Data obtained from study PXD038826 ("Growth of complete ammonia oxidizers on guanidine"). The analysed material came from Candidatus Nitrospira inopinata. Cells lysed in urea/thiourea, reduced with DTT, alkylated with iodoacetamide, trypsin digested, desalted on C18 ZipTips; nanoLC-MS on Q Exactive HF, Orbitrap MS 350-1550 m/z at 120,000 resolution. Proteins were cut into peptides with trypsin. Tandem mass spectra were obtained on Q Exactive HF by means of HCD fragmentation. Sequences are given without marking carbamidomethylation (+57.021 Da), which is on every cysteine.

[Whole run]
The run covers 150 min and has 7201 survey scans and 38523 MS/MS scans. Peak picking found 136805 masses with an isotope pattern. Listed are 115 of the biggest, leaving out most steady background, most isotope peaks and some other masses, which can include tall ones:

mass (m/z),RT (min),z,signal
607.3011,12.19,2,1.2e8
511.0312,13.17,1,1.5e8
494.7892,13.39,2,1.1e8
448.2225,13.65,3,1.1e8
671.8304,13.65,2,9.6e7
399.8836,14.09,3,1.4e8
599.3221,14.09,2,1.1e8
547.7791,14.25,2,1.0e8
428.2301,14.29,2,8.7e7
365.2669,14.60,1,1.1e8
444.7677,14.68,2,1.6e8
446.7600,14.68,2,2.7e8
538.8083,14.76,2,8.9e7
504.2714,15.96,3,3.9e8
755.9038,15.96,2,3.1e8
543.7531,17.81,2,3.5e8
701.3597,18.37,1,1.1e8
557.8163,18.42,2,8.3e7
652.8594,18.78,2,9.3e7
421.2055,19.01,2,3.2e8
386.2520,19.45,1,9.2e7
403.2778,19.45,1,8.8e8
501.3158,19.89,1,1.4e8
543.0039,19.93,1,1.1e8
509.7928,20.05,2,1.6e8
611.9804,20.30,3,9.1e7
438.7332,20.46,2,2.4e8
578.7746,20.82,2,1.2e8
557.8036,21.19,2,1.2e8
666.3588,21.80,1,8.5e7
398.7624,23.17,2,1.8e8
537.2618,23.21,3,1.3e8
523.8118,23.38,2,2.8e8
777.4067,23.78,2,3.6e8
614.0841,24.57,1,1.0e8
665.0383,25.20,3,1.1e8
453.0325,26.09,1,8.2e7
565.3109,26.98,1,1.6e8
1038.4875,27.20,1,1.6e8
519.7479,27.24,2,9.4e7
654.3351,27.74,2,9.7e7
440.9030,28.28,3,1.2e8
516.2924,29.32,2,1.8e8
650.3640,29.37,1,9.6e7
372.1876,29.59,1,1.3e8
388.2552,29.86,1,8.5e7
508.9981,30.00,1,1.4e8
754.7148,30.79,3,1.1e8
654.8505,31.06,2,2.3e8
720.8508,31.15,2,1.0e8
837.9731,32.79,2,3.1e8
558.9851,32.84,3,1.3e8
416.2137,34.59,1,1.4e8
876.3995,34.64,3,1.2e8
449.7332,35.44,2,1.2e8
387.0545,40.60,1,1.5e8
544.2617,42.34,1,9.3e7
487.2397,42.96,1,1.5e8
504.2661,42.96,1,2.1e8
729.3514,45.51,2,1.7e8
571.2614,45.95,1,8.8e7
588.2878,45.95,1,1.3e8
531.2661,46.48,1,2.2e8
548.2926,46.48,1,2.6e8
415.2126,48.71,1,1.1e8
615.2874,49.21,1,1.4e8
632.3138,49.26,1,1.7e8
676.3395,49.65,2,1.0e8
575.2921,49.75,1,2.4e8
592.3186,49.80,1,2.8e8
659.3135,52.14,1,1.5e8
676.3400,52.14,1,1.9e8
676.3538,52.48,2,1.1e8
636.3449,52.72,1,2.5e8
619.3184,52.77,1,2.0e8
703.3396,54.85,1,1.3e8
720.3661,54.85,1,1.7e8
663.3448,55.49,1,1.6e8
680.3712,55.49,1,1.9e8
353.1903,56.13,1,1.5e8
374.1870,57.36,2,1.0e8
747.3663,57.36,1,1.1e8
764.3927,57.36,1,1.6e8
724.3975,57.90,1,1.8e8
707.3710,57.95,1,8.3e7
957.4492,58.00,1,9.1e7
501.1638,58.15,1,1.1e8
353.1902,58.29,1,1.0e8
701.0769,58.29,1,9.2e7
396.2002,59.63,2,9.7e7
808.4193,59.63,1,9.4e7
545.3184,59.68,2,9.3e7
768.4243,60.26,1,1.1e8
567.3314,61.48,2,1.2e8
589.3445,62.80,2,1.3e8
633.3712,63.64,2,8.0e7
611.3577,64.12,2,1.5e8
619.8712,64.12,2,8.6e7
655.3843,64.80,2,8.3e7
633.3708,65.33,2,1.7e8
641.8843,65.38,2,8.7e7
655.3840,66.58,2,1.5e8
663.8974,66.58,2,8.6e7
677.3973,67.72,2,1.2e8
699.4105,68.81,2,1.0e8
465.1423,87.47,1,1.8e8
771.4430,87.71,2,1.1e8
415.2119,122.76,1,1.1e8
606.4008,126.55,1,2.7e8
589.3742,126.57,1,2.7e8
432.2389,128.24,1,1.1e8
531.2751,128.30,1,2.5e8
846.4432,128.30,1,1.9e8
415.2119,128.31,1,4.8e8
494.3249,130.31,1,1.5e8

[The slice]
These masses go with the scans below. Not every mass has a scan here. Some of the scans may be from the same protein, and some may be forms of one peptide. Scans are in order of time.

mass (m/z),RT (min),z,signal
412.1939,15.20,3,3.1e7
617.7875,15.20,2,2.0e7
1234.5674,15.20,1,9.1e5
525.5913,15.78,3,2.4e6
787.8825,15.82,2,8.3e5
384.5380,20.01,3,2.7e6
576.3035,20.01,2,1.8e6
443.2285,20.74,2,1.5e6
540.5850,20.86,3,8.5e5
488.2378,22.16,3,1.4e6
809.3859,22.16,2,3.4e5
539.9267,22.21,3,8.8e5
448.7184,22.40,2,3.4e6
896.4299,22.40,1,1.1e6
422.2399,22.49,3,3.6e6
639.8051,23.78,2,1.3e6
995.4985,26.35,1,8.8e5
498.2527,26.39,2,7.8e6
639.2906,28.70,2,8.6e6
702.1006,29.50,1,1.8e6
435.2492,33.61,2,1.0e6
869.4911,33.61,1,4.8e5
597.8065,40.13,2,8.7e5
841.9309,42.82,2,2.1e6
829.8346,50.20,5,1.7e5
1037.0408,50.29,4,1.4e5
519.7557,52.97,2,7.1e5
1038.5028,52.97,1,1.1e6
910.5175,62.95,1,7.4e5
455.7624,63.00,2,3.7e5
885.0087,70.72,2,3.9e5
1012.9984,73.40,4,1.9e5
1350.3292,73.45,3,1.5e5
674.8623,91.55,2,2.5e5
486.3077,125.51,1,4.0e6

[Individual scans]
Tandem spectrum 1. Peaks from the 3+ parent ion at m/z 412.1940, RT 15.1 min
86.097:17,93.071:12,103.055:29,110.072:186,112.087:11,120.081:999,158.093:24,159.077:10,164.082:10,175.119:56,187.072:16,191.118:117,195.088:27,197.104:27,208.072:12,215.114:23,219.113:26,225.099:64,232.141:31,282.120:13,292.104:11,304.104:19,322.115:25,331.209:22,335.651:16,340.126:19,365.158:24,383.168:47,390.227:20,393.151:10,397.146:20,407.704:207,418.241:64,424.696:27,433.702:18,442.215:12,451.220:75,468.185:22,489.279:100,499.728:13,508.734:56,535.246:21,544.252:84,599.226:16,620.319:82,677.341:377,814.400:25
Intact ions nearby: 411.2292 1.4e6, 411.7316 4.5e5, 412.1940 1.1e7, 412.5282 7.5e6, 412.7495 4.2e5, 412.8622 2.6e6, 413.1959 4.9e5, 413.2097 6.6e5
Proposed peptides:
  FADSHGMASVGR [99%]
Protein: YncE family protein (NITINOP_0139, A0A0S4KS31, Candidatus Nitrospira)
What each peak is:
mz,ion
175.119,y1
232.141,y2
331.209,y3
418.241,y4
489.279,y5
620.319,y6
677.341,y7
814.400,y8
407.704,y8++
451.220,y9++
508.734,y10++
544.252,y11++
219.113,b2
158.093,y1-NH3
215.114,y2-NH3
442.215,y9-H2O++
499.728,y10-H2O++
535.246,y11-H2O++
191.118,a2
159.077,int AS
187.072,int AD
195.088,int HG
197.104,int SH-CO
225.099,int SH
282.120,int SHG
322.115,int DSH-H2O
340.126,int DSH
397.146,int DSHG
110.072,imm. H
112.087,imm. R-NH3
120.081,imm. F

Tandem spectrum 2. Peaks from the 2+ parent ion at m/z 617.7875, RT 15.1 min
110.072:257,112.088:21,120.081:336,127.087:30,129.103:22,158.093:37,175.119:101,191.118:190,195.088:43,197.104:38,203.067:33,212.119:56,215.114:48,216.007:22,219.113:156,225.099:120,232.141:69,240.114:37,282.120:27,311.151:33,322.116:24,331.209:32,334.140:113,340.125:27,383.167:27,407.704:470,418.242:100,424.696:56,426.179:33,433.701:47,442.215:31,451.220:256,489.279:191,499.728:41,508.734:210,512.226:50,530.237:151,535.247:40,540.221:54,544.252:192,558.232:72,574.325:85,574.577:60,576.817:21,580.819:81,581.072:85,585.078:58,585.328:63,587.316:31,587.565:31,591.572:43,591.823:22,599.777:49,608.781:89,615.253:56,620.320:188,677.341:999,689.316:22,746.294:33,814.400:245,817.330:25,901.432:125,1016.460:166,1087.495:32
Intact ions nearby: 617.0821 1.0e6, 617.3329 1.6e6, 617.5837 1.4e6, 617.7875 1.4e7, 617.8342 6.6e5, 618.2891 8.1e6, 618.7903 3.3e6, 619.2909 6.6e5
The same neutral mass as scan 1, in a different charge state and at about the same time. Recurring here: that scan's y5, y6, y7, y8, y8++, y9++, y10++ and y11++.
Proposed peptides:
  FADSHGMASVGR [99%]
Protein: YncE family protein (NITINOP_0139, A0A0S4KS31, Candidatus Nitrospira)
What each peak is:
mz,ion
175.119,y1
232.141,y2
331.209,y3
418.242,y4
489.279,y5
620.320,y6
677.341,y7
814.400,y8
407.704,y8++
901.432,y9
451.220,y9++
1016.460,y10
508.734,y10++
1087.495,y11
544.252,y11++
219.113,b2
334.140,b3
558.232,b5
615.253,b6
746.294,b7
817.330,b8
158.093,y1-NH3
215.114,y2-NH3
442.215,y9-H2O++
499.728,y10-H2O++
535.247,y11-H2O++
540.221,b5-H2O
191.118,a2
530.237,a5
608.781,p-H2O++
195.088,int HG
197.104,int SH-CO
203.067,int DS
225.099,int SH
282.120,int SHG
322.116,int DSH-H2O
340.125,int DSH
110.072,imm. H
112.088,imm. R-NH3
120.081,imm. F

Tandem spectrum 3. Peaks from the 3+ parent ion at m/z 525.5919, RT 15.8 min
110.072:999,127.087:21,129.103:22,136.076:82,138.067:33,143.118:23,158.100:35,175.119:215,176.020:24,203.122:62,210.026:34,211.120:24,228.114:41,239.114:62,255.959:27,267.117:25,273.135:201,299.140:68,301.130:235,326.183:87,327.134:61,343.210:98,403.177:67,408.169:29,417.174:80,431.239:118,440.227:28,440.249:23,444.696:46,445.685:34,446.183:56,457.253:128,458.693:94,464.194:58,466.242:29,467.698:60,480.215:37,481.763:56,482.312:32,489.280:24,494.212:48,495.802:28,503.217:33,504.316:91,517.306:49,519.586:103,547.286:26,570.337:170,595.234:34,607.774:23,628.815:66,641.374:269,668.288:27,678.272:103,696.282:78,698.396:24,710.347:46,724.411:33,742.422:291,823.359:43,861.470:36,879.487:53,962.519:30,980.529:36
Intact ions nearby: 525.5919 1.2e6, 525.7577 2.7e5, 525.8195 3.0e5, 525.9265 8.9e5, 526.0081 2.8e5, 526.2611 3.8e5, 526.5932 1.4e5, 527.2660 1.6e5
Proposed peptides:
  HYYMTHTAINPAR [99%]
Protein: Glutathionyl-hydroquinone reductase YqjG (yqjG, A0A0S4KQZ2, Candidatus Nitrospira)
What each peak is:
mz,ion
175.119,y1
343.210,y3
457.253,y4
570.337,y5
641.374,y6
742.422,y7
879.487,y8
440.249,y8++
980.529,y9
301.130,b2
464.194,b3
595.234,b4
696.282,b5
417.174,b6++
467.698,b7++
503.217,b8++
326.183,y3-NH3
440.227,y4-NH3
724.411,y7-H2O
861.470,y8-H2O
431.239,y8-H2O++
962.519,y9-H2O
481.763,y9-H2O++
547.286,y10-H2O++
628.815,y11-H2O++
710.347,y12-H2O++
446.183,b3-H2O
678.272,b5-H2O
408.169,b6-H2O++
458.693,b7-H2O++
494.212,b8-H2O++
607.774,b10-H2O++
273.135,a2
668.288,a5
519.586,p-H2O+++
211.120,int TH-CO
239.114,int TH
299.140,int YY-CO
327.134,int YY
110.072,imm. H
136.076,imm. Y

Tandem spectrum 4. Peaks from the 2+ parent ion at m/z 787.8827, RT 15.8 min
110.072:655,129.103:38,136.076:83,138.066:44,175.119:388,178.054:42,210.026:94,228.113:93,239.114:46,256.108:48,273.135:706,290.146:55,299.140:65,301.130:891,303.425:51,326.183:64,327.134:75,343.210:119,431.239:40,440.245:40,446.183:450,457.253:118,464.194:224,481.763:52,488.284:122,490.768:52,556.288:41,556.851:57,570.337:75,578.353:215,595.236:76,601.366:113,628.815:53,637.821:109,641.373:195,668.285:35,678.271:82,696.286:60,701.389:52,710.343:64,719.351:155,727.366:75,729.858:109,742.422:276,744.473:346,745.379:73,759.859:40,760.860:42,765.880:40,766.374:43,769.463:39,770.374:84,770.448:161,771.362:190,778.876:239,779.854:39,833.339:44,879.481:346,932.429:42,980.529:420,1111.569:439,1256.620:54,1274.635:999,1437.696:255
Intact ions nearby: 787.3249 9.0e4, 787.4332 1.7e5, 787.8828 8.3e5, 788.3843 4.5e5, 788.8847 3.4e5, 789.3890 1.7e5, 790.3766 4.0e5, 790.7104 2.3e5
The same neutral mass as scan 3, at another charge and at about the same time. Recurring here: that scan's y3, y4, y5, y6, y7, y8, y8++ and y9.
Proposed peptides:
  HYYMTHTAINPAR [99%]
Protein: Glutathionyl-hydroquinone reductase YqjG (yqjG, A0A0S4KQZ2, Candidatus Nitrospira)
What each peak is:
mz,ion
175.119,y1
343.210,y3
457.253,y4
570.337,y5
641.373,y6
742.422,y7
879.481,y8
440.245,y8++
980.529,y9
490.768,y9++
1111.569,y10
556.288,y10++
1274.635,y11
637.821,y11++
1437.696,y12
719.351,y12++
301.130,b2
464.194,b3
595.236,b4
696.286,b5
833.339,b6
326.183,y3-NH3
431.239,y8-H2O++
481.763,y9-H2O++
1256.620,y11-H2O
628.815,y11-H2O++
710.343,y12-H2O++
446.183,b3-H2O
678.271,b5-H2O
273.135,a2
668.285,a5
778.876,p-H2O++
239.114,int TH
299.140,int YY-CO
327.134,int YY
110.072,imm. H
136.076,imm. Y

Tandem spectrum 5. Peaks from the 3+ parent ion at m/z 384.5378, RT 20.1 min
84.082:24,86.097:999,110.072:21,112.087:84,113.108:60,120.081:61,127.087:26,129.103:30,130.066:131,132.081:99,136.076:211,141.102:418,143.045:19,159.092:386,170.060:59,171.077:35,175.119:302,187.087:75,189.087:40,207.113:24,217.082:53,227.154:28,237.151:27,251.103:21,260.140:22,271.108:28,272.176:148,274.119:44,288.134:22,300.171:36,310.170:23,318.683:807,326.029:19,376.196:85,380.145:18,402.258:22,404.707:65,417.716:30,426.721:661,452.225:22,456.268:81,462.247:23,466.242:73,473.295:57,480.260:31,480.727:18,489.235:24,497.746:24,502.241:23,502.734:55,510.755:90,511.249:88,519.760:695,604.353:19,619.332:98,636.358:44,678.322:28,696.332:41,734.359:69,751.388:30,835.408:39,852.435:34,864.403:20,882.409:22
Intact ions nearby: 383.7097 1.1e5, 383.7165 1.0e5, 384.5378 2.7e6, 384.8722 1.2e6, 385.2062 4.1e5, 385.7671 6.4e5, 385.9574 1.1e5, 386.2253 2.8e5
Proposed peptides:
  IWTDYAARR [99%]
Protein: YncE family protein (NITINOP_0139, A0A0S4KS31, Candidatus Nitrospira)
What each peak is:
mz,ion
175.119,y1
402.258,y3
473.295,y4
237.151,y4++
636.358,y5
318.683,y5++
751.388,y6
376.196,y6++
852.435,y7
426.721,y7++
519.760,y8++
300.171,b2
456.268,y4-NH3
619.332,y5-NH3
310.170,y5-NH3++
734.359,y6-NH3
835.408,y7-NH3
417.716,y7-H2O++
510.755,y8-H2O++
511.249,y8-NH3++
272.176,a2
189.087,int TD-CO
217.082,int TD
260.140,int WT-CO
288.134,int WT
380.145,int TDY
462.247,int YAAR
86.097,imm. L/I
112.087,imm. R-NH3
136.076,imm. Y
159.092,imm. W

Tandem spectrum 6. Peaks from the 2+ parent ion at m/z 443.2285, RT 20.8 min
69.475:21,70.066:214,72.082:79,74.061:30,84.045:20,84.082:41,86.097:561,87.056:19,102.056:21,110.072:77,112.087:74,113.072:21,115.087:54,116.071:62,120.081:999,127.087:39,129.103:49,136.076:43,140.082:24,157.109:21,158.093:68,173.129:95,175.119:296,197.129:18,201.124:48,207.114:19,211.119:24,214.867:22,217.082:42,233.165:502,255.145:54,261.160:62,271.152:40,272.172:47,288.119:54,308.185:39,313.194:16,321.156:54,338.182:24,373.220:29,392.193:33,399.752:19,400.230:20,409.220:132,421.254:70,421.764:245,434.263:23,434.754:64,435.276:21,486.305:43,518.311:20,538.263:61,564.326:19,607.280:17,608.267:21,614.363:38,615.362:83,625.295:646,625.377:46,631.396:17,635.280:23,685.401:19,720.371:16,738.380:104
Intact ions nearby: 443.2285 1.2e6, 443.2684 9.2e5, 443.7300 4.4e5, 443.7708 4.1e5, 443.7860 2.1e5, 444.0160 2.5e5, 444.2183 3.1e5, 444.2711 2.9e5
Proposed peptides:
  FLSEAYR [99%]
Protein: Glutathionyl-hydroquinone reductase YqjG (yqjG, A0A0S4KQZ2, Candidatus Nitrospira)
What each peak is:
mz,ion
175.119,y1
338.182,y2
409.220,y3
538.263,y4
625.295,y5
738.380,y6
261.160,b2
157.109,y1-H2O
158.093,y1-NH3
321.156,y2-NH3
392.193,y3-NH3
607.280,y5-H2O
608.267,y5-NH3
720.371,y6-H2O
233.165,a2
173.129,int LS-CO
201.124,int LS
217.082,int SE
288.119,int SEA
84.045,imm. E-H2O
86.097,imm. L/I
102.056,imm. E
112.087,imm. R-NH3
120.081,imm. F
136.076,imm. Y

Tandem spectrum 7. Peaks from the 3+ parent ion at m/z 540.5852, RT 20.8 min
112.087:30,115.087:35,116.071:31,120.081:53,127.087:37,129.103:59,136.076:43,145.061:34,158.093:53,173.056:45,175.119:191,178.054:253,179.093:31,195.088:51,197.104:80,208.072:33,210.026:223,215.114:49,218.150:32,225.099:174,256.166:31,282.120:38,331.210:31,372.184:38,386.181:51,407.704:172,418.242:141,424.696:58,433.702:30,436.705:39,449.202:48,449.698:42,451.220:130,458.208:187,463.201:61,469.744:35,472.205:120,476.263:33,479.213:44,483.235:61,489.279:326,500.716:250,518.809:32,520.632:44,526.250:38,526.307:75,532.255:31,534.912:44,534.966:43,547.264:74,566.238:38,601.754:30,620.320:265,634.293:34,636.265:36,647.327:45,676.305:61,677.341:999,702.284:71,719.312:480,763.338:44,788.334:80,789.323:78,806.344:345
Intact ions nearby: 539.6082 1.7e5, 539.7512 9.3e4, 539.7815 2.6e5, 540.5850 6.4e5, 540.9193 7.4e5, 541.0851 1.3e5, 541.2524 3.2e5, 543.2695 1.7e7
Compared with scan 2, this peptide measures about 385.17 Da heavier. Recurring here: scan 2's y1, y3, y4, y5, y6, y7, y8++ and y9++. Shifted by that mass: that scan's b3 to 719.312 (b6 here).
Proposed peptides:
  [Carbamyl]-EGRFADSHGMASVGR [90%]
Protein: YncE family protein (NITINOP_0139, A0A0S4KS31, Candidatus Nitrospira)
What each peak is:
mz,ion
175.119,y1
331.210,y3
418.242,y4
489.279,y5
620.320,y6
677.341,y7
407.704,y8++
451.220,y9++
483.235,y14+++
173.056,b1
386.181,b3
719.312,b6
806.344,b7
472.205,b8++
500.716,b9++
566.238,b10++
601.754,b11++
158.093,y1-NH3
215.114,y2-NH3
702.284,b6-NH3
788.334,b7-H2O
789.323,b7-NH3
463.201,b8-H2O++
636.265,b12-H2O++
145.061,a1
534.912,p-NH3+++
195.088,int HG
197.104,int SH-CO
225.099,int SH
282.120,int SHG
112.087,imm. R-NH3
120.081,imm. F

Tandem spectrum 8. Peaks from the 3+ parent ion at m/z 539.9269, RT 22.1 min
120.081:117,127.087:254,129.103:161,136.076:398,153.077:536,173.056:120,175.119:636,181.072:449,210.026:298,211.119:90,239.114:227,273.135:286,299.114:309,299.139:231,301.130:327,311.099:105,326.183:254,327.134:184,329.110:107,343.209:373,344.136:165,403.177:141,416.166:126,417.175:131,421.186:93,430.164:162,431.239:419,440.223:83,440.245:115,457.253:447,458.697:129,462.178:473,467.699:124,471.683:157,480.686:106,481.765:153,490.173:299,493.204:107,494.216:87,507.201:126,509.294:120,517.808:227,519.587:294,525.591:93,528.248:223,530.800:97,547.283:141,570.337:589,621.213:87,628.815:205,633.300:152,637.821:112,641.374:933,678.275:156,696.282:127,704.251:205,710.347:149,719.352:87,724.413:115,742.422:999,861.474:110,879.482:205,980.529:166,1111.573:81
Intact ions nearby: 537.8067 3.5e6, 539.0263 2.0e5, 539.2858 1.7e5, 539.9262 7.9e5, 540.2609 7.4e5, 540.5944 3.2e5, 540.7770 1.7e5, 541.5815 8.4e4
Relative to scan 3, the neutral mass is about 43.01 Da heavier. Shared peaks include scan 3's y3, y4, y5, y6, y7, y8, y8++ and y9. Moved by the same mass: scan 3's b2 to 344.136, b3 to 507.201.
Proposed peptides:
  [Carbamyl]-HYYMTHTAINPAR [90%]
Protein: Glutathionyl-hydroquinone reductase YqjG (yqjG, A0A0S4KQZ2, Candidatus Nitrospira)
What each peak is:
mz,ion
175.119,y1
343.209,y3
457.253,y4
570.337,y5
641.374,y6
742.422,y7
879.482,y8
440.245,y8++
980.529,y9
1111.573,y10
637.821,y11++
719.352,y12++
181.072,b1
344.136,b2
507.201,b3
326.183,y3-NH3
440.223,y4-NH3
724.413,y7-H2O
861.474,y8-H2O
431.239,y8-H2O++
481.765,y9-H2O++
547.283,y10-H2O++
628.815,y11-H2O++
710.347,y12-H2O++
153.077,a1
211.119,int TH-CO
239.114,int TH
299.139,int YY-CO
327.134,int YY
136.076,imm. Y

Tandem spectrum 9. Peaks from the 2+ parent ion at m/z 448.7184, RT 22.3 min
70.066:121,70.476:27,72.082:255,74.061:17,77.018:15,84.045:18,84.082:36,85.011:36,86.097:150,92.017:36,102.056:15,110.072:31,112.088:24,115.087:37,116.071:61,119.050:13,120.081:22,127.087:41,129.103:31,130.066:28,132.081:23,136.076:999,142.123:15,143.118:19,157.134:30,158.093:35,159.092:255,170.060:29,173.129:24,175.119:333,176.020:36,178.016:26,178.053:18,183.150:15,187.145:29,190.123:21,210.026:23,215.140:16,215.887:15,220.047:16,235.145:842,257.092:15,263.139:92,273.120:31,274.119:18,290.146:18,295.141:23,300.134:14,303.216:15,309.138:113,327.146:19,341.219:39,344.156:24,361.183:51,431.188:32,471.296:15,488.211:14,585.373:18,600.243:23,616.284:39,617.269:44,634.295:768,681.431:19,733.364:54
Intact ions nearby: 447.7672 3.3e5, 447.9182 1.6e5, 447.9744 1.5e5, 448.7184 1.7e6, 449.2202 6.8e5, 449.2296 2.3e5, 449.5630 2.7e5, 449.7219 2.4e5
Proposed peptides:
  YVWSADR [95%]
Protein: YncE family protein (NITINOP_0139, A0A0S4KS31, Candidatus Nitrospira)
What each peak is:
mz,ion
175.119,y1
290.146,y2
361.183,y3
634.295,y5
733.364,y6
263.139,b2
158.093,y1-NH3
273.120,y2-NH3
344.156,y3-NH3
431.188,y4-NH3
616.284,y5-H2O
617.269,y5-NH3
309.138,y5-NH3++
235.145,a2
274.119,int WS
72.082,imm. V
112.088,imm. R-NH3
136.076,imm. Y
159.092,imm. W

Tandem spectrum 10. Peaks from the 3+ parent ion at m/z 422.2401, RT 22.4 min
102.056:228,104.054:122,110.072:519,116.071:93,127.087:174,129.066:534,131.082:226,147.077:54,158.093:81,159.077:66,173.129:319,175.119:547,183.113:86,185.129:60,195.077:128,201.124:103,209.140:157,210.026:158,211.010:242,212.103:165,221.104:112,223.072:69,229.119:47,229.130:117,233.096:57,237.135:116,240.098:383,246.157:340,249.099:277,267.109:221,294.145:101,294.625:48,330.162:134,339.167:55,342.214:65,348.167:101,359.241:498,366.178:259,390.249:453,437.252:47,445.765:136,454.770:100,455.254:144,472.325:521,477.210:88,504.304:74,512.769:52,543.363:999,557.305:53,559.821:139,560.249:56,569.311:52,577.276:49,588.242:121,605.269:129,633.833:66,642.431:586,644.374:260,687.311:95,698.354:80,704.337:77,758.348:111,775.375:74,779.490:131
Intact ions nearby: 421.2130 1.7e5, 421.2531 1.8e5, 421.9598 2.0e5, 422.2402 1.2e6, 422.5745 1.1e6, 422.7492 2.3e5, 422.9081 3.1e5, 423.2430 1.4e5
Proposed peptides:
  EQVEHVALLAR [99%]
Protein: Aspartyl/glutamyl-tRNA(Asn/Gln) amidotransferase subunit C (gatC, A0A0S4KSB3, Candidatus Nitrospira)
What each peak is:
mz,ion
175.119,y1
246.157,y2
359.241,y3
472.325,y4
543.363,y5
642.431,y6
779.490,y7
390.249,y7++
454.770,y8++
504.304,y9++
158.093,y1-NH3
229.130,y2-NH3
342.214,y3-NH3
445.765,y8-H2O++
559.821,y10-NH3++
240.098,b2-H2O
339.167,b3-H2O
605.269,b5-H2O
704.337,b6-H2O
775.375,b7-H2O
102.056,a1
185.129,int AL
201.124,int VE-CO
209.140,int HV-CO
229.119,int VE
237.135,int HV
249.099,int EH-H2O
267.109,int EH
348.167,int VEH-H2O
366.178,int VEH
110.072,imm. H

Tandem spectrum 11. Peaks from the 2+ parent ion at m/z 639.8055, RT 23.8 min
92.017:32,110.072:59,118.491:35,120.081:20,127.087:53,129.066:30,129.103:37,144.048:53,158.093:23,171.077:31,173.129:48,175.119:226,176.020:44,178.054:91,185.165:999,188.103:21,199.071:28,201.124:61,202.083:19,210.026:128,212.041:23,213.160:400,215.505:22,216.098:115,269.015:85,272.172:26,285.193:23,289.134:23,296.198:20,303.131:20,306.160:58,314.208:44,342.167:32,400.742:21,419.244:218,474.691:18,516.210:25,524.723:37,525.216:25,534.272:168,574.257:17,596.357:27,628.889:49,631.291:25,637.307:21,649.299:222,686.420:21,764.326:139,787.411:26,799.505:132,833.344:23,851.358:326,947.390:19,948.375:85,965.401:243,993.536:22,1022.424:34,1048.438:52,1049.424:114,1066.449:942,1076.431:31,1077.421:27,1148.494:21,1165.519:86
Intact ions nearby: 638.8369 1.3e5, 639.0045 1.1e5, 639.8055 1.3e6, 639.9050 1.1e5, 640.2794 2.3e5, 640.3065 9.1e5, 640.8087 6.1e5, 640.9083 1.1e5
Proposed peptides:
  IVTNSDDDLMR [99%]
Protein: Glutathionyl-hydroquinone reductase YqjG (yqjG, A0A0S4KQZ2, Candidatus Nitrospira)
What each peak is:
mz,ion
175.119,y1
306.160,y2
419.244,y3
534.272,y4
649.299,y5
764.326,y6
851.358,y7
965.401,y8
1066.449,y9
1165.519,y10
213.160,b2
314.208,b3
158.093,y1-NH3
289.134,y2-NH3
833.344,y7-H2O
947.390,y8-H2O
948.375,y8-NH3
474.691,y8-NH3++
1048.438,y9-H2O
1049.424,y9-NH3
524.723,y9-H2O++
525.216,y9-NH3++
1148.494,y10-NH3
574.257,y10-H2O++
296.198,b3-H2O
185.165,a2
631.291,p-NH3++
173.129,int VT-CO
188.103,int TN-CO
201.124,int VT
202.083,int NS
216.098,int TN
303.131,int TNS

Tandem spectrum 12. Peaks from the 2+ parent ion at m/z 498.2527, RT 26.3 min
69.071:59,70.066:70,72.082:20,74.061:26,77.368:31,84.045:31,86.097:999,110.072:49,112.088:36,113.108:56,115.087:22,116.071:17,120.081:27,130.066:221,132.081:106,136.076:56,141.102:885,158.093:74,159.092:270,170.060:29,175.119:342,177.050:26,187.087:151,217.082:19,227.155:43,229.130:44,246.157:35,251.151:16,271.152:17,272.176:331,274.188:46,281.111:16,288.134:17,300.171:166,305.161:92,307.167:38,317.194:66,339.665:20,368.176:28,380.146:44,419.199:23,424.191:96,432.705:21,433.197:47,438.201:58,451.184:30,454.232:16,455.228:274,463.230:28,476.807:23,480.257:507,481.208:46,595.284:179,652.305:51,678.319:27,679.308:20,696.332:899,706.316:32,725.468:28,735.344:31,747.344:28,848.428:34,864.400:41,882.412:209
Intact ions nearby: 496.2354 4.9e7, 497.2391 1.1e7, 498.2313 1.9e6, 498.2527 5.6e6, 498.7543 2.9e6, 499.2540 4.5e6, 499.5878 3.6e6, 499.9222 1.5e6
Relative to scan 5, this peptide measures about 156.10 Da lighter. The peaks in common include that scan's b2 and y1. Moved by the same mass: that scan's y3 to 246.157 (y2 here), y4 to 317.194 (y3 here), y5 to 480.257 (y4 here), y6 to 595.284 (y5 here), y7 to 696.332 (y6 here).
Proposed peptides:
  IWTDYAAR [99%]
Protein: YncE family protein (NITINOP_0139, A0A0S4KS31, Candidatus Nitrospira)
What each peak is:
mz,ion
175.119,y1
246.157,y2
317.194,y3
480.257,y4
595.284,y5
696.332,y6
882.412,y7
300.171,b2
679.308,b5
158.093,y1-NH3
229.130,y2-NH3
463.230,y4-NH3
678.319,y6-H2O
339.665,y6-H2O++
864.400,y7-H2O
432.705,y7-H2O++
433.197,y7-NH3++
272.176,a2
217.082,int TD
288.134,int WT
380.146,int TDY
451.184,int TDYA
74.061,imm. T
86.097,imm. L/I
112.088,imm. R-NH3
136.076,imm. Y
159.092,imm. W

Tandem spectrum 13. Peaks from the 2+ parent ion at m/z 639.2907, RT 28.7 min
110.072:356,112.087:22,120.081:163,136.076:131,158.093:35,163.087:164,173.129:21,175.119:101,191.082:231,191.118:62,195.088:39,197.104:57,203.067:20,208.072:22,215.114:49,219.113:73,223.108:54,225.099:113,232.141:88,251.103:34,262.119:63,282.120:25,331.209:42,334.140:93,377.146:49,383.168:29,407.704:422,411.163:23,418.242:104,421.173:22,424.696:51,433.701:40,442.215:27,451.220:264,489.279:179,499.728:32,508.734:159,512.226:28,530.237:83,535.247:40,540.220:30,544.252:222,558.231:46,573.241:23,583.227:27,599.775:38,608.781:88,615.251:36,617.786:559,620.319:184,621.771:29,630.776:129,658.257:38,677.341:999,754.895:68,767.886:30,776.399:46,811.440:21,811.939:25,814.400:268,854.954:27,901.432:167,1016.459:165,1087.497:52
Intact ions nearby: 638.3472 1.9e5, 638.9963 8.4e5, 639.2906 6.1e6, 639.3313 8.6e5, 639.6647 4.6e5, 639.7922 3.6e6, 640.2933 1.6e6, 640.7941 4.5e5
Against scan 2, the neutral mass is about 43.01 Da heavier. Shared peaks include scan 2's y8, y8++, y9, y9++, y10, y10++, y11 and y11++. Moved by the same mass: scan 2's b2 to 262.119, b3 to 377.146, b6 to 658.257.
Proposed peptides:
  [Carbamyl]-FADSHGMASVGR [90%]
Protein: YncE family protein (NITINOP_0139, A0A0S4KS31, Candidatus Nitrospira)
What each peak is:
mz,ion
175.119,y1
232.141,y2
331.209,y3
418.242,y4
489.279,y5
620.319,y6
677.341,y7
814.400,y8
407.704,y8++
901.432,y9
451.220,y9++
1016.459,y10
508.734,y10++
1087.497,y11
544.252,y11++
191.082,b1
262.119,b2
377.146,b3
658.257,b6
158.093,y1-NH3
215.114,y2-NH3
442.215,y9-H2O++
499.728,y10-H2O++
535.247,y11-H2O++
583.227,b5-H2O
163.087,a1
630.776,p-NH3++
195.088,int HG
197.104,int SH-CO
203.067,int DS
225.099,int SH
282.120,int SHG
411.163,int ADSH
110.072,imm. H
112.087,imm. R-NH3
120.081,imm. F

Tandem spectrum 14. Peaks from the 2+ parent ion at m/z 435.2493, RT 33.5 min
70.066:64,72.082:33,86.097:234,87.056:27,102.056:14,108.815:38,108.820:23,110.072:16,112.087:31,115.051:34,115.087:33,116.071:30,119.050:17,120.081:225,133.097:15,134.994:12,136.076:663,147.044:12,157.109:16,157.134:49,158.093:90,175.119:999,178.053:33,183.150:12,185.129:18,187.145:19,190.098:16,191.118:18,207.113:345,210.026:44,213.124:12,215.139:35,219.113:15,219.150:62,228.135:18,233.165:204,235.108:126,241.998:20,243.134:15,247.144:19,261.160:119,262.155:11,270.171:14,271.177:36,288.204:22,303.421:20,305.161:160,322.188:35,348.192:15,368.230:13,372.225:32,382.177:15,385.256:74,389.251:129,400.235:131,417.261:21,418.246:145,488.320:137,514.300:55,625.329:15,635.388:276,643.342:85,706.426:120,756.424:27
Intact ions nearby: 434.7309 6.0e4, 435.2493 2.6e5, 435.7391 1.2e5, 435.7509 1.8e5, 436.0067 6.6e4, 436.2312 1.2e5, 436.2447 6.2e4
Proposed peptides:
  YAFVTLR [99%]
Protein: YncE family protein (NITINOP_0139, A0A0S4KS31, Candidatus Nitrospira)
What each peak is:
mz,ion
175.119,y1
288.204,y2
389.251,y3
488.320,y4
635.388,y5
706.426,y6
235.108,b2
382.177,b3
157.109,y1-H2O
158.093,y1-NH3
271.177,y2-NH3
372.225,y3-NH3
207.113,a2
187.145,int TL-CO
191.118,int AF-CO
215.139,int TL
219.113,int AF
219.150,int FV-CO
247.144,int FV
348.192,int FVT
72.082,imm. V
86.097,imm. L/I
112.087,imm. R-NH3
120.081,imm. F
136.076,imm. Y

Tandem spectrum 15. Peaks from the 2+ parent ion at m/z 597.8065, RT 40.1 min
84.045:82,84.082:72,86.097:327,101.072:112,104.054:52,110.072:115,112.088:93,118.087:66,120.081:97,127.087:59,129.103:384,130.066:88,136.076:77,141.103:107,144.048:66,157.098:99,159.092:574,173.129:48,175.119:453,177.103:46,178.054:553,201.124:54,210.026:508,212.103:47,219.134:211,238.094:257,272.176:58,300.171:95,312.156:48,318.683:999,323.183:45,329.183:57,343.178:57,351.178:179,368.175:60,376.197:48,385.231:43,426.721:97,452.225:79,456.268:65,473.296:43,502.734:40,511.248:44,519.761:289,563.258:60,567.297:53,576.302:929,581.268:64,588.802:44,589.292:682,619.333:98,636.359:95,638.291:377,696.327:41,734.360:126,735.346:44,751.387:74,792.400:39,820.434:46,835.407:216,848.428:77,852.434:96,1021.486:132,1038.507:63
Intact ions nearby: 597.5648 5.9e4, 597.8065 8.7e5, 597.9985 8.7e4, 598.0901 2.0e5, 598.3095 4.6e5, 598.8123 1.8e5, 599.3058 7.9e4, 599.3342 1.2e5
Against scan 5, the neutral mass is about 43.01 Da heavier. The peaks in common include that scan's y4, y5, y5++, y6, y6++, y7, y7++ and y8++. Moved by the same mass: scan 5's b2 to 343.178.
Proposed peptides:
  [Carbamyl]-IWTDYAARR [85%]
Protein: YncE family protein (NITINOP_0139, A0A0S4KS31, Candidatus Nitrospira)
What each peak is:
mz,ion
175.119,y1
473.296,y4
636.359,y5
318.683,y5++
751.387,y6
376.197,y6++
852.434,y7
426.721,y7++
1038.507,y8
519.761,y8++
157.098,b1
343.178,b2
385.231,y3-NH3
456.268,y4-NH3
619.333,y5-NH3
734.360,y6-NH3
835.407,y7-NH3
1021.486,y8-NH3
511.248,y8-NH3++
129.103,a1
588.802,p-H2O++
589.292,p-NH3++
86.097,imm. L/I
112.088,imm. R-NH3
136.076,imm. Y
159.092,imm. W

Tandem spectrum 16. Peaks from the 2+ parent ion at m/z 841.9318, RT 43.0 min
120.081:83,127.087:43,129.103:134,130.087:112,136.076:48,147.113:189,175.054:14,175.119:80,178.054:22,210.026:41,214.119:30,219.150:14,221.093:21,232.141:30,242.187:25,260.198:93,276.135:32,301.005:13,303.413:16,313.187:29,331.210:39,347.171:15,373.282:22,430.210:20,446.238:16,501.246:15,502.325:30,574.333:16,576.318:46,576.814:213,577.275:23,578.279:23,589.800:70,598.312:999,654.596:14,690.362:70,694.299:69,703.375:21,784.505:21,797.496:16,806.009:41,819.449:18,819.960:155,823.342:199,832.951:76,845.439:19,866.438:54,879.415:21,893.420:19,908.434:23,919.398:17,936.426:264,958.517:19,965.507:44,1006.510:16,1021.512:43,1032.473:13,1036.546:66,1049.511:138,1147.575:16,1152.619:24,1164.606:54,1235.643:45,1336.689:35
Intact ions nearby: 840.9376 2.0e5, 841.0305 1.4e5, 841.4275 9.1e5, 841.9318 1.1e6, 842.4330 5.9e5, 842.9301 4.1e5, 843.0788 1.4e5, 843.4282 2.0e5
Proposed peptides:
  AGFATAQAVYEQAVTR [99%]
Protein: Glutathionyl-hydroquinone reductase YqjG (yqjG, A0A0S4KQZ2, Candidatus Nitrospira)
What each peak is:
mz,ion
175.119,y1
574.333,y5
703.375,y6
866.438,y7
965.507,y8
1036.546,y9
1164.606,y10
1235.643,y11
1336.689,y12
276.135,b3
347.171,b4
1147.575,y10-NH3
430.210,b5-H2O
501.246,b6-H2O
120.081,imm. F
136.076,imm. Y

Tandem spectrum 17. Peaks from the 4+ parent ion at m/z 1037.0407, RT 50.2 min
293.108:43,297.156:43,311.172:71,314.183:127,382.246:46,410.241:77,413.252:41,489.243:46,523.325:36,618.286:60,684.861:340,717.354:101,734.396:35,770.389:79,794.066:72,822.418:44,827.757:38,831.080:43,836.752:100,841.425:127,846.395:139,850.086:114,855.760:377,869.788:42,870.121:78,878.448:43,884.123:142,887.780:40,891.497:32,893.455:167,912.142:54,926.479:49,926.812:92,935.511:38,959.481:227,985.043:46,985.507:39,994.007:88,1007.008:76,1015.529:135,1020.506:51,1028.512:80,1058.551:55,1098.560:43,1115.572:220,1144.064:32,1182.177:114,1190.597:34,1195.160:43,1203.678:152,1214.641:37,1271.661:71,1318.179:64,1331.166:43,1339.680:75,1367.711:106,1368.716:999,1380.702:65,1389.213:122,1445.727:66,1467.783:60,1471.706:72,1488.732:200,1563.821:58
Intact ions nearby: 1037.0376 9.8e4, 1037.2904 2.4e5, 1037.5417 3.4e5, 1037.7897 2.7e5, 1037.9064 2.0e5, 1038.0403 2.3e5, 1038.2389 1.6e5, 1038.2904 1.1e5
Proposed peptides:
  YVFVALRGSSPLTGDHK[Carbamyl]DAHNAQGLVPGVGVIEVEQEGR [35%]
Protein: YncE family protein (NITINOP_0139, A0A0S4KS31, Candidatus Nitrospira), if the peptide is right
What each peak is:
mz,ion
489.243,y4
618.286,y5
717.354,y6
846.395,y7
959.481,y8
1058.551,y9
1115.572,y10
1214.641,y11
1271.661,y12
1368.716,y13
684.861,y13++
1467.783,y14
734.396,y14++
1563.821,b15
994.007,b18++
770.389,b21+++
1190.597,b22++
794.066,b22+++
836.752,b23+++
855.760,b24+++
1339.680,b25++
893.455,b25+++
1389.213,b26++
926.479,b26+++
1331.166,b25-NH3++
1380.702,b26-NH3++
311.172,int PGVG
410.241,int PGVGV
523.325,int PGVGVI
926.812,b26+++ 13C

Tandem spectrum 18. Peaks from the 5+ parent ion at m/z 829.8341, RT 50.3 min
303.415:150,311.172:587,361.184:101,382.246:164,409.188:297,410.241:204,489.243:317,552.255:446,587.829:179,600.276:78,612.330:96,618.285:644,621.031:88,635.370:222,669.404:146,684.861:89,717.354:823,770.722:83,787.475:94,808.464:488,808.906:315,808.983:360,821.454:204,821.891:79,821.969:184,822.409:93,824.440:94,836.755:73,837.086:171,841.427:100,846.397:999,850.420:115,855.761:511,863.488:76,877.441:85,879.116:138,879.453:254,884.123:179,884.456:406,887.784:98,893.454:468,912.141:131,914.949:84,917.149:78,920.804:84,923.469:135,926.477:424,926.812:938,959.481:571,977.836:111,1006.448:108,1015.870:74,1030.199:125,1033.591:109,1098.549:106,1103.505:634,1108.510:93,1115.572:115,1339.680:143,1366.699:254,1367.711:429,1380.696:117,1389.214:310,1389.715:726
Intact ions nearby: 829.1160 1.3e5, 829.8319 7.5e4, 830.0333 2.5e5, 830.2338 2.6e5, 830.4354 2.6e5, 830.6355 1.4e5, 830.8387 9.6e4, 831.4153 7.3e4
Proposed peptides: not identified

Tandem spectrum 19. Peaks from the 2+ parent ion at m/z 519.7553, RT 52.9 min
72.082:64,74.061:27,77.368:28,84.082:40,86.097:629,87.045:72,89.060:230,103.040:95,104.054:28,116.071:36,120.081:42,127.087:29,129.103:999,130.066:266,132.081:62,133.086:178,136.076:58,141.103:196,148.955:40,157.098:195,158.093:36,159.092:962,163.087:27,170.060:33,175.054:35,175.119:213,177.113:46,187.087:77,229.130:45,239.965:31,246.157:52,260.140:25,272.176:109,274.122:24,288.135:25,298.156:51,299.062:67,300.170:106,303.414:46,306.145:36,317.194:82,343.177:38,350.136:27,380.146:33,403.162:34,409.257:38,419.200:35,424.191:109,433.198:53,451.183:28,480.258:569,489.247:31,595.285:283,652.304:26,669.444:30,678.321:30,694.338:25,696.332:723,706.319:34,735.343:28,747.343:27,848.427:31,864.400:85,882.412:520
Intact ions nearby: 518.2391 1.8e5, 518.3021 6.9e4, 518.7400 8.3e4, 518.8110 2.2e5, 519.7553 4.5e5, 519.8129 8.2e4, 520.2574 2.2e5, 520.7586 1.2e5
Compared with scan 12, the neutral mass is about 43.01 Da heavier. The peaks in common include scan 12's y1, y2, y3, y4, y5, y6 and y7. Moved by the same mass: that scan's b2 to 343.177.
Proposed peptides:
  [Carbamyl]-IWTDYAAR [90%]
Protein: YncE family protein (NITINOP_0139, A0A0S4KS31, Candidatus Nitrospira)
What each peak is:
mz,ion
175.119,y1
246.157,y2
317.194,y3
480.258,y4
595.285,y5
696.332,y6
882.412,y7
157.098,b1
343.177,b2
158.093,y1-NH3
229.130,y2-NH3
300.170,y3-NH3
678.321,y6-H2O
433.198,y7-NH3++
129.103,a1
260.140,int WT-CO
288.135,int WT
306.145,int YAA
350.136,int DYA
380.146,int TDY
403.162,int WTD
451.183,int TDYA
74.061,imm. T
86.097,imm. L/I
136.076,imm. Y
159.092,imm. W

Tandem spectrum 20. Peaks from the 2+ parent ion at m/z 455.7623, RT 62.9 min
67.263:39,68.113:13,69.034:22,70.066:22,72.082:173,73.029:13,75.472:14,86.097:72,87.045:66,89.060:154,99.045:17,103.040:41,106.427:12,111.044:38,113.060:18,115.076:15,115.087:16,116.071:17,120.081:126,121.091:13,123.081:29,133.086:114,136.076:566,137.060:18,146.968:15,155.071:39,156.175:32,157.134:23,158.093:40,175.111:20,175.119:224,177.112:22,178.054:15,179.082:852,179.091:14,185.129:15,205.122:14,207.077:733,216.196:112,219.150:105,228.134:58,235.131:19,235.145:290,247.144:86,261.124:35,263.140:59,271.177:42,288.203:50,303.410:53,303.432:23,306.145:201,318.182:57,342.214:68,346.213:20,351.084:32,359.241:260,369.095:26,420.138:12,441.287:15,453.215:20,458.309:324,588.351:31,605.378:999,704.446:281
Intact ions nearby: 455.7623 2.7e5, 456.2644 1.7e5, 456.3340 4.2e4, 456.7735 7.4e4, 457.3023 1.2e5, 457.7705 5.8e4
Proposed peptides:
  [Carbamyl]-YVFVALR [90%]
Protein: YncE family protein (NITINOP_0139, A0A0S4KS31, Candidatus Nitrospira)
What each peak is:
mz,ion
175.119,y1
288.203,y2
359.241,y3
458.309,y4
605.378,y5
704.446,y6
207.077,b1
306.145,b2
453.215,b3
158.093,y1-NH3
271.177,y2-NH3
342.214,y3-NH3
441.287,y4-NH3
588.351,y5-NH3
179.082,a1
157.134,int AL-CO
185.129,int AL
219.150,int VF-CO
247.144,int VF
318.182,int FVA
346.213,int VFV
72.082,imm. V
86.097,imm. L/I
120.081,imm. F
136.076,imm. Y

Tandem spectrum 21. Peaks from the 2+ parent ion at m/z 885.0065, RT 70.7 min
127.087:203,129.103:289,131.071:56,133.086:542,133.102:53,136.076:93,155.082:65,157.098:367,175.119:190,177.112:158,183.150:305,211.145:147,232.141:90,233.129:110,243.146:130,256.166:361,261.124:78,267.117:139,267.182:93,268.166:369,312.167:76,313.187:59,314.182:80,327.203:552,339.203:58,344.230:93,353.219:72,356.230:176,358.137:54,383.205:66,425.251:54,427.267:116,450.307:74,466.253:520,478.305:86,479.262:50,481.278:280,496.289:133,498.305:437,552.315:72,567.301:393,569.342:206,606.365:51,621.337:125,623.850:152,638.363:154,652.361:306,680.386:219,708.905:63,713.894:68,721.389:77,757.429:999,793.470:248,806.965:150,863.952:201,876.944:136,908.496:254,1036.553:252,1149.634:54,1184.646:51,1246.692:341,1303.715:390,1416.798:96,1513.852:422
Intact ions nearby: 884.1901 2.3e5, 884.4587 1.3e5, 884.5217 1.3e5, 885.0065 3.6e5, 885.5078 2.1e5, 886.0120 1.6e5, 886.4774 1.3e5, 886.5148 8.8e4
Proposed peptides:
  [Carbamyl]-IVPLGPIQDLITPHGR [90%]
Protein: Glutathionyl-hydroquinone reductase YqjG (yqjG, A0A0S4KQZ2, Candidatus Nitrospira)
What each peak is:
mz,ion
175.119,y1
232.141,y2
466.253,y4
567.301,y5
680.386,y6
793.470,y7
908.496,y8
1036.553,y9
1149.634,y10
1246.692,y11
623.850,y11++
1303.715,y12
652.361,y12++
1416.798,y13
708.905,y13++
1513.852,y14
757.429,y14++
806.965,y15++
157.098,b1
256.166,b2
353.219,b3
129.103,a1
127.087,int GP-CO
155.082,int GP
183.150,int PL-CO
211.145,int PL
268.166,int PLG
339.203,int PIQ
478.305,int PLGPI
606.365,int PLGPIQ

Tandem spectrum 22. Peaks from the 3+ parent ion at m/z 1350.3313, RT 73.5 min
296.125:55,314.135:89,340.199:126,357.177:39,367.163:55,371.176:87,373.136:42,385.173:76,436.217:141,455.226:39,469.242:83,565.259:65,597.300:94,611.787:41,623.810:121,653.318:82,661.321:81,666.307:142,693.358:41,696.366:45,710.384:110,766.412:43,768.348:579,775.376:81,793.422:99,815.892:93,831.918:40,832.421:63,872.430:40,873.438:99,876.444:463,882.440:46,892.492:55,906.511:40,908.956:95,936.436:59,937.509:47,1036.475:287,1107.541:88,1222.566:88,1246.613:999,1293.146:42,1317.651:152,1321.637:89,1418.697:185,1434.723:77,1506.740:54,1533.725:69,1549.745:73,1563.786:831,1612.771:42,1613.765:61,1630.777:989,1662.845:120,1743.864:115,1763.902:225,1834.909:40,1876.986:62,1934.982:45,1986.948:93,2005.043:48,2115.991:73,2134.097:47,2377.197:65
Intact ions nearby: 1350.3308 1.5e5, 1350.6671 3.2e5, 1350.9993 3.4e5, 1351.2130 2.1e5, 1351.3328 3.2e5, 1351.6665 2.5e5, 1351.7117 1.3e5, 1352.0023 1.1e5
Proposed peptides:
  RYWFDPAK[Carbamyl]DVLDLTAVEGGELPDTAPICPITESSSR [90%]
Protein: YncE family protein (NITINOP_0139, A0A0S4KS31, Candidatus Nitrospira)
What each peak is:
mz,ion
436.217,y4
565.259,y5
666.307,y6
876.444,y8
1036.475,y9
1246.613,y11
623.810,y11++
1317.651,y12
1418.697,y13
1533.725,y14
1630.777,y15
815.892,y15++
1743.864,y16
872.430,y16++
1986.948,y19
2115.991,y20
653.318,b4
768.348,b5
936.436,b7
1107.541,b8
1222.566,b9
611.787,b9++
1321.637,b10
661.321,b10++
1434.723,b11
1549.745,b12
775.376,b12++
1662.845,b13
831.918,b13++
882.440,b14++
1834.909,b15
1612.771,y15-H2O
1613.765,y15-NH3
873.438,b14-H2O++
908.956,b15-H2O++
296.125,int PDT-H2O
314.135,int PDT
340.199,int PAK[Carbamyl]
357.177,int AVEG
371.176,int PIC
373.136,int EGGE
385.173,int PDTA
455.226,int DPAK[Carbamyl]
832.421,b13++ 13C

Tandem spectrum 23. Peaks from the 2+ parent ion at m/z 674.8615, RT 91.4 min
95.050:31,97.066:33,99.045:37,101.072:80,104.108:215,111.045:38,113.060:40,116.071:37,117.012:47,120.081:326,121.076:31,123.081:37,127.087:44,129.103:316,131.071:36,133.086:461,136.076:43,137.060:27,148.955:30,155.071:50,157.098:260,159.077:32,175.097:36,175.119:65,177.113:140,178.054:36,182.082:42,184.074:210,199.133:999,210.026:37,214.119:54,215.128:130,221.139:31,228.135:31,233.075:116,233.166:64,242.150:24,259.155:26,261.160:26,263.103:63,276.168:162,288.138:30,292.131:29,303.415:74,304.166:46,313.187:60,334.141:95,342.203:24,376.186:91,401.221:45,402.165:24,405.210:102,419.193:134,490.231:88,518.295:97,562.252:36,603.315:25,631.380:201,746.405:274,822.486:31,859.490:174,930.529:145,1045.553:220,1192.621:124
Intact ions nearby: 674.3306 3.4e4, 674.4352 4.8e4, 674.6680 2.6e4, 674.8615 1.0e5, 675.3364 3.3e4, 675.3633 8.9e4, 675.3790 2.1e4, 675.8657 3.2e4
Proposed peptides:
  [Carbamyl]-LFDALDLLETR [85%]
Protein: Glutathionyl-hydroquinone reductase YqjG (yqjG, A0A0S4KQZ2, Candidatus Nitrospira)
What each peak is:
mz,ion
175.119,y1
276.168,y2
405.210,y3
518.295,y4
631.380,y5
746.405,y6
859.490,y7
930.529,y8
1045.553,y9
1192.621,y10
157.098,b1
304.166,b2
419.193,b3
490.231,b4
603.315,b5
129.103,a1
263.103,int FD
334.141,int FDA
342.203,int LDL
120.081,imm. F

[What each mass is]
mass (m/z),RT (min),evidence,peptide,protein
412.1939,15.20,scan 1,FADSHGMASVGR,YncE family protein (A0A0S4KS31)
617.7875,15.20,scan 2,FADSHGMASVGR,YncE family protein (A0A0S4KS31)
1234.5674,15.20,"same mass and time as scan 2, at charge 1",FADSHGMASVGR,YncE family protein (A0A0S4KS31)
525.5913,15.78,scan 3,HYYMTHTAINPAR,yqjG
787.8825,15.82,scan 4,HYYMTHTAINPAR,yqjG
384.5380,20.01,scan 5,IWTDYAARR,YncE family protein (A0A0S4KS31)
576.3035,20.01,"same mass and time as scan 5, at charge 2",IWTDYAARR,YncE family protein (A0A0S4KS31)
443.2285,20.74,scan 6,FLSEAYR,yqjG
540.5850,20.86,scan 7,[Carbamyl]-EGRFADSHGMASVGR,YncE family protein (A0A0S4KS31)
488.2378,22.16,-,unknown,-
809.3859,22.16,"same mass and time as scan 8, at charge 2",[Carbamyl]-HYYMTHTAINPAR,yqjG
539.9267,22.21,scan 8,[Carbamyl]-HYYMTHTAINPAR,yqjG
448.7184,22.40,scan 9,YVWSADR,YncE family protein (A0A0S4KS31)
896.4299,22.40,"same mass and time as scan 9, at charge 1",YVWSADR,YncE family protein (A0A0S4KS31)
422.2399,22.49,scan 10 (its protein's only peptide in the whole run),EQVEHVALLAR,gatC (rests on one peptide)
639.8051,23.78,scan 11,IVTNSDDDLMR,yqjG
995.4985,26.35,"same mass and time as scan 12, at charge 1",IWTDYAAR,YncE family protein (A0A0S4KS31)
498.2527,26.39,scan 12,IWTDYAAR,YncE family protein (A0A0S4KS31)
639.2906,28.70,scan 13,[Carbamyl]-FADSHGMASVGR,YncE family protein (A0A0S4KS31)
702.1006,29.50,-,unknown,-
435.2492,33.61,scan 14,YAFVTLR,YncE family protein (A0A0S4KS31)
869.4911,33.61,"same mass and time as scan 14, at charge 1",YAFVTLR,YncE family protein (A0A0S4KS31)
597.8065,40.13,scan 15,[Carbamyl]-IWTDYAARR,YncE family protein (A0A0S4KS31)
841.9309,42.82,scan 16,AGFATAQAVYEQAVTR,yqjG
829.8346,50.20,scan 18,unknown,-
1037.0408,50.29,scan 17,YVFVALRGSSPLTGDHK[Carbamyl]DAHNAQGLVPGVGVIEVEQEGR (only a guess),"YncE family protein (A0A0S4KS31), if the peptide is right"
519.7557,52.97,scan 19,[Carbamyl]-IWTDYAAR,YncE family protein (A0A0S4KS31)
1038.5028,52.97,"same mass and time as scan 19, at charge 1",[Carbamyl]-IWTDYAAR,YncE family protein (A0A0S4KS31)
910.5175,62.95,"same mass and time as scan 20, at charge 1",[Carbamyl]-YVFVALR,YncE family protein (A0A0S4KS31)
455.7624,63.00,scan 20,[Carbamyl]-YVFVALR,YncE family protein (A0A0S4KS31)
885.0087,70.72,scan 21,[Carbamyl]-IVPLGPIQDLITPHGR,yqjG
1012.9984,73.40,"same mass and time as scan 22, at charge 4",RYWFDPAK[Carbamyl]DVLDLTAVEGGELPDTAPICPITESSSR,YncE family protein (A0A0S4KS31)
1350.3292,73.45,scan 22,RYWFDPAK[Carbamyl]DVLDLTAVEGGELPDTAPICPITESSSR,YncE family protein (A0A0S4KS31)
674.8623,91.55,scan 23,[Carbamyl]-LFDALDLLETR,yqjG
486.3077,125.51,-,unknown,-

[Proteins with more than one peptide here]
- Scans 1, 2, 5, 7, 9, 12, 13, 14, 15, 19, 20 and 22: 8 peptides of YncE family protein (NITINOP_0139, A0A0S4KS31, Candidatus Nitrospira). These scans cover residues 160-210, 287-308 and 350-356 of its 417 residues. Scan 17 may belong here too.
- Scans 3, 4, 6, 8, 11, 16, 21 and 23: 6 peptides of Glutathionyl-hydroquinone reductase YqjG (yqjG, A0A0S4KQZ2, Candidatus Nitrospira). These scans cover residues 102-108, 131-141, 184-210 and 282-310 of its 314 residues.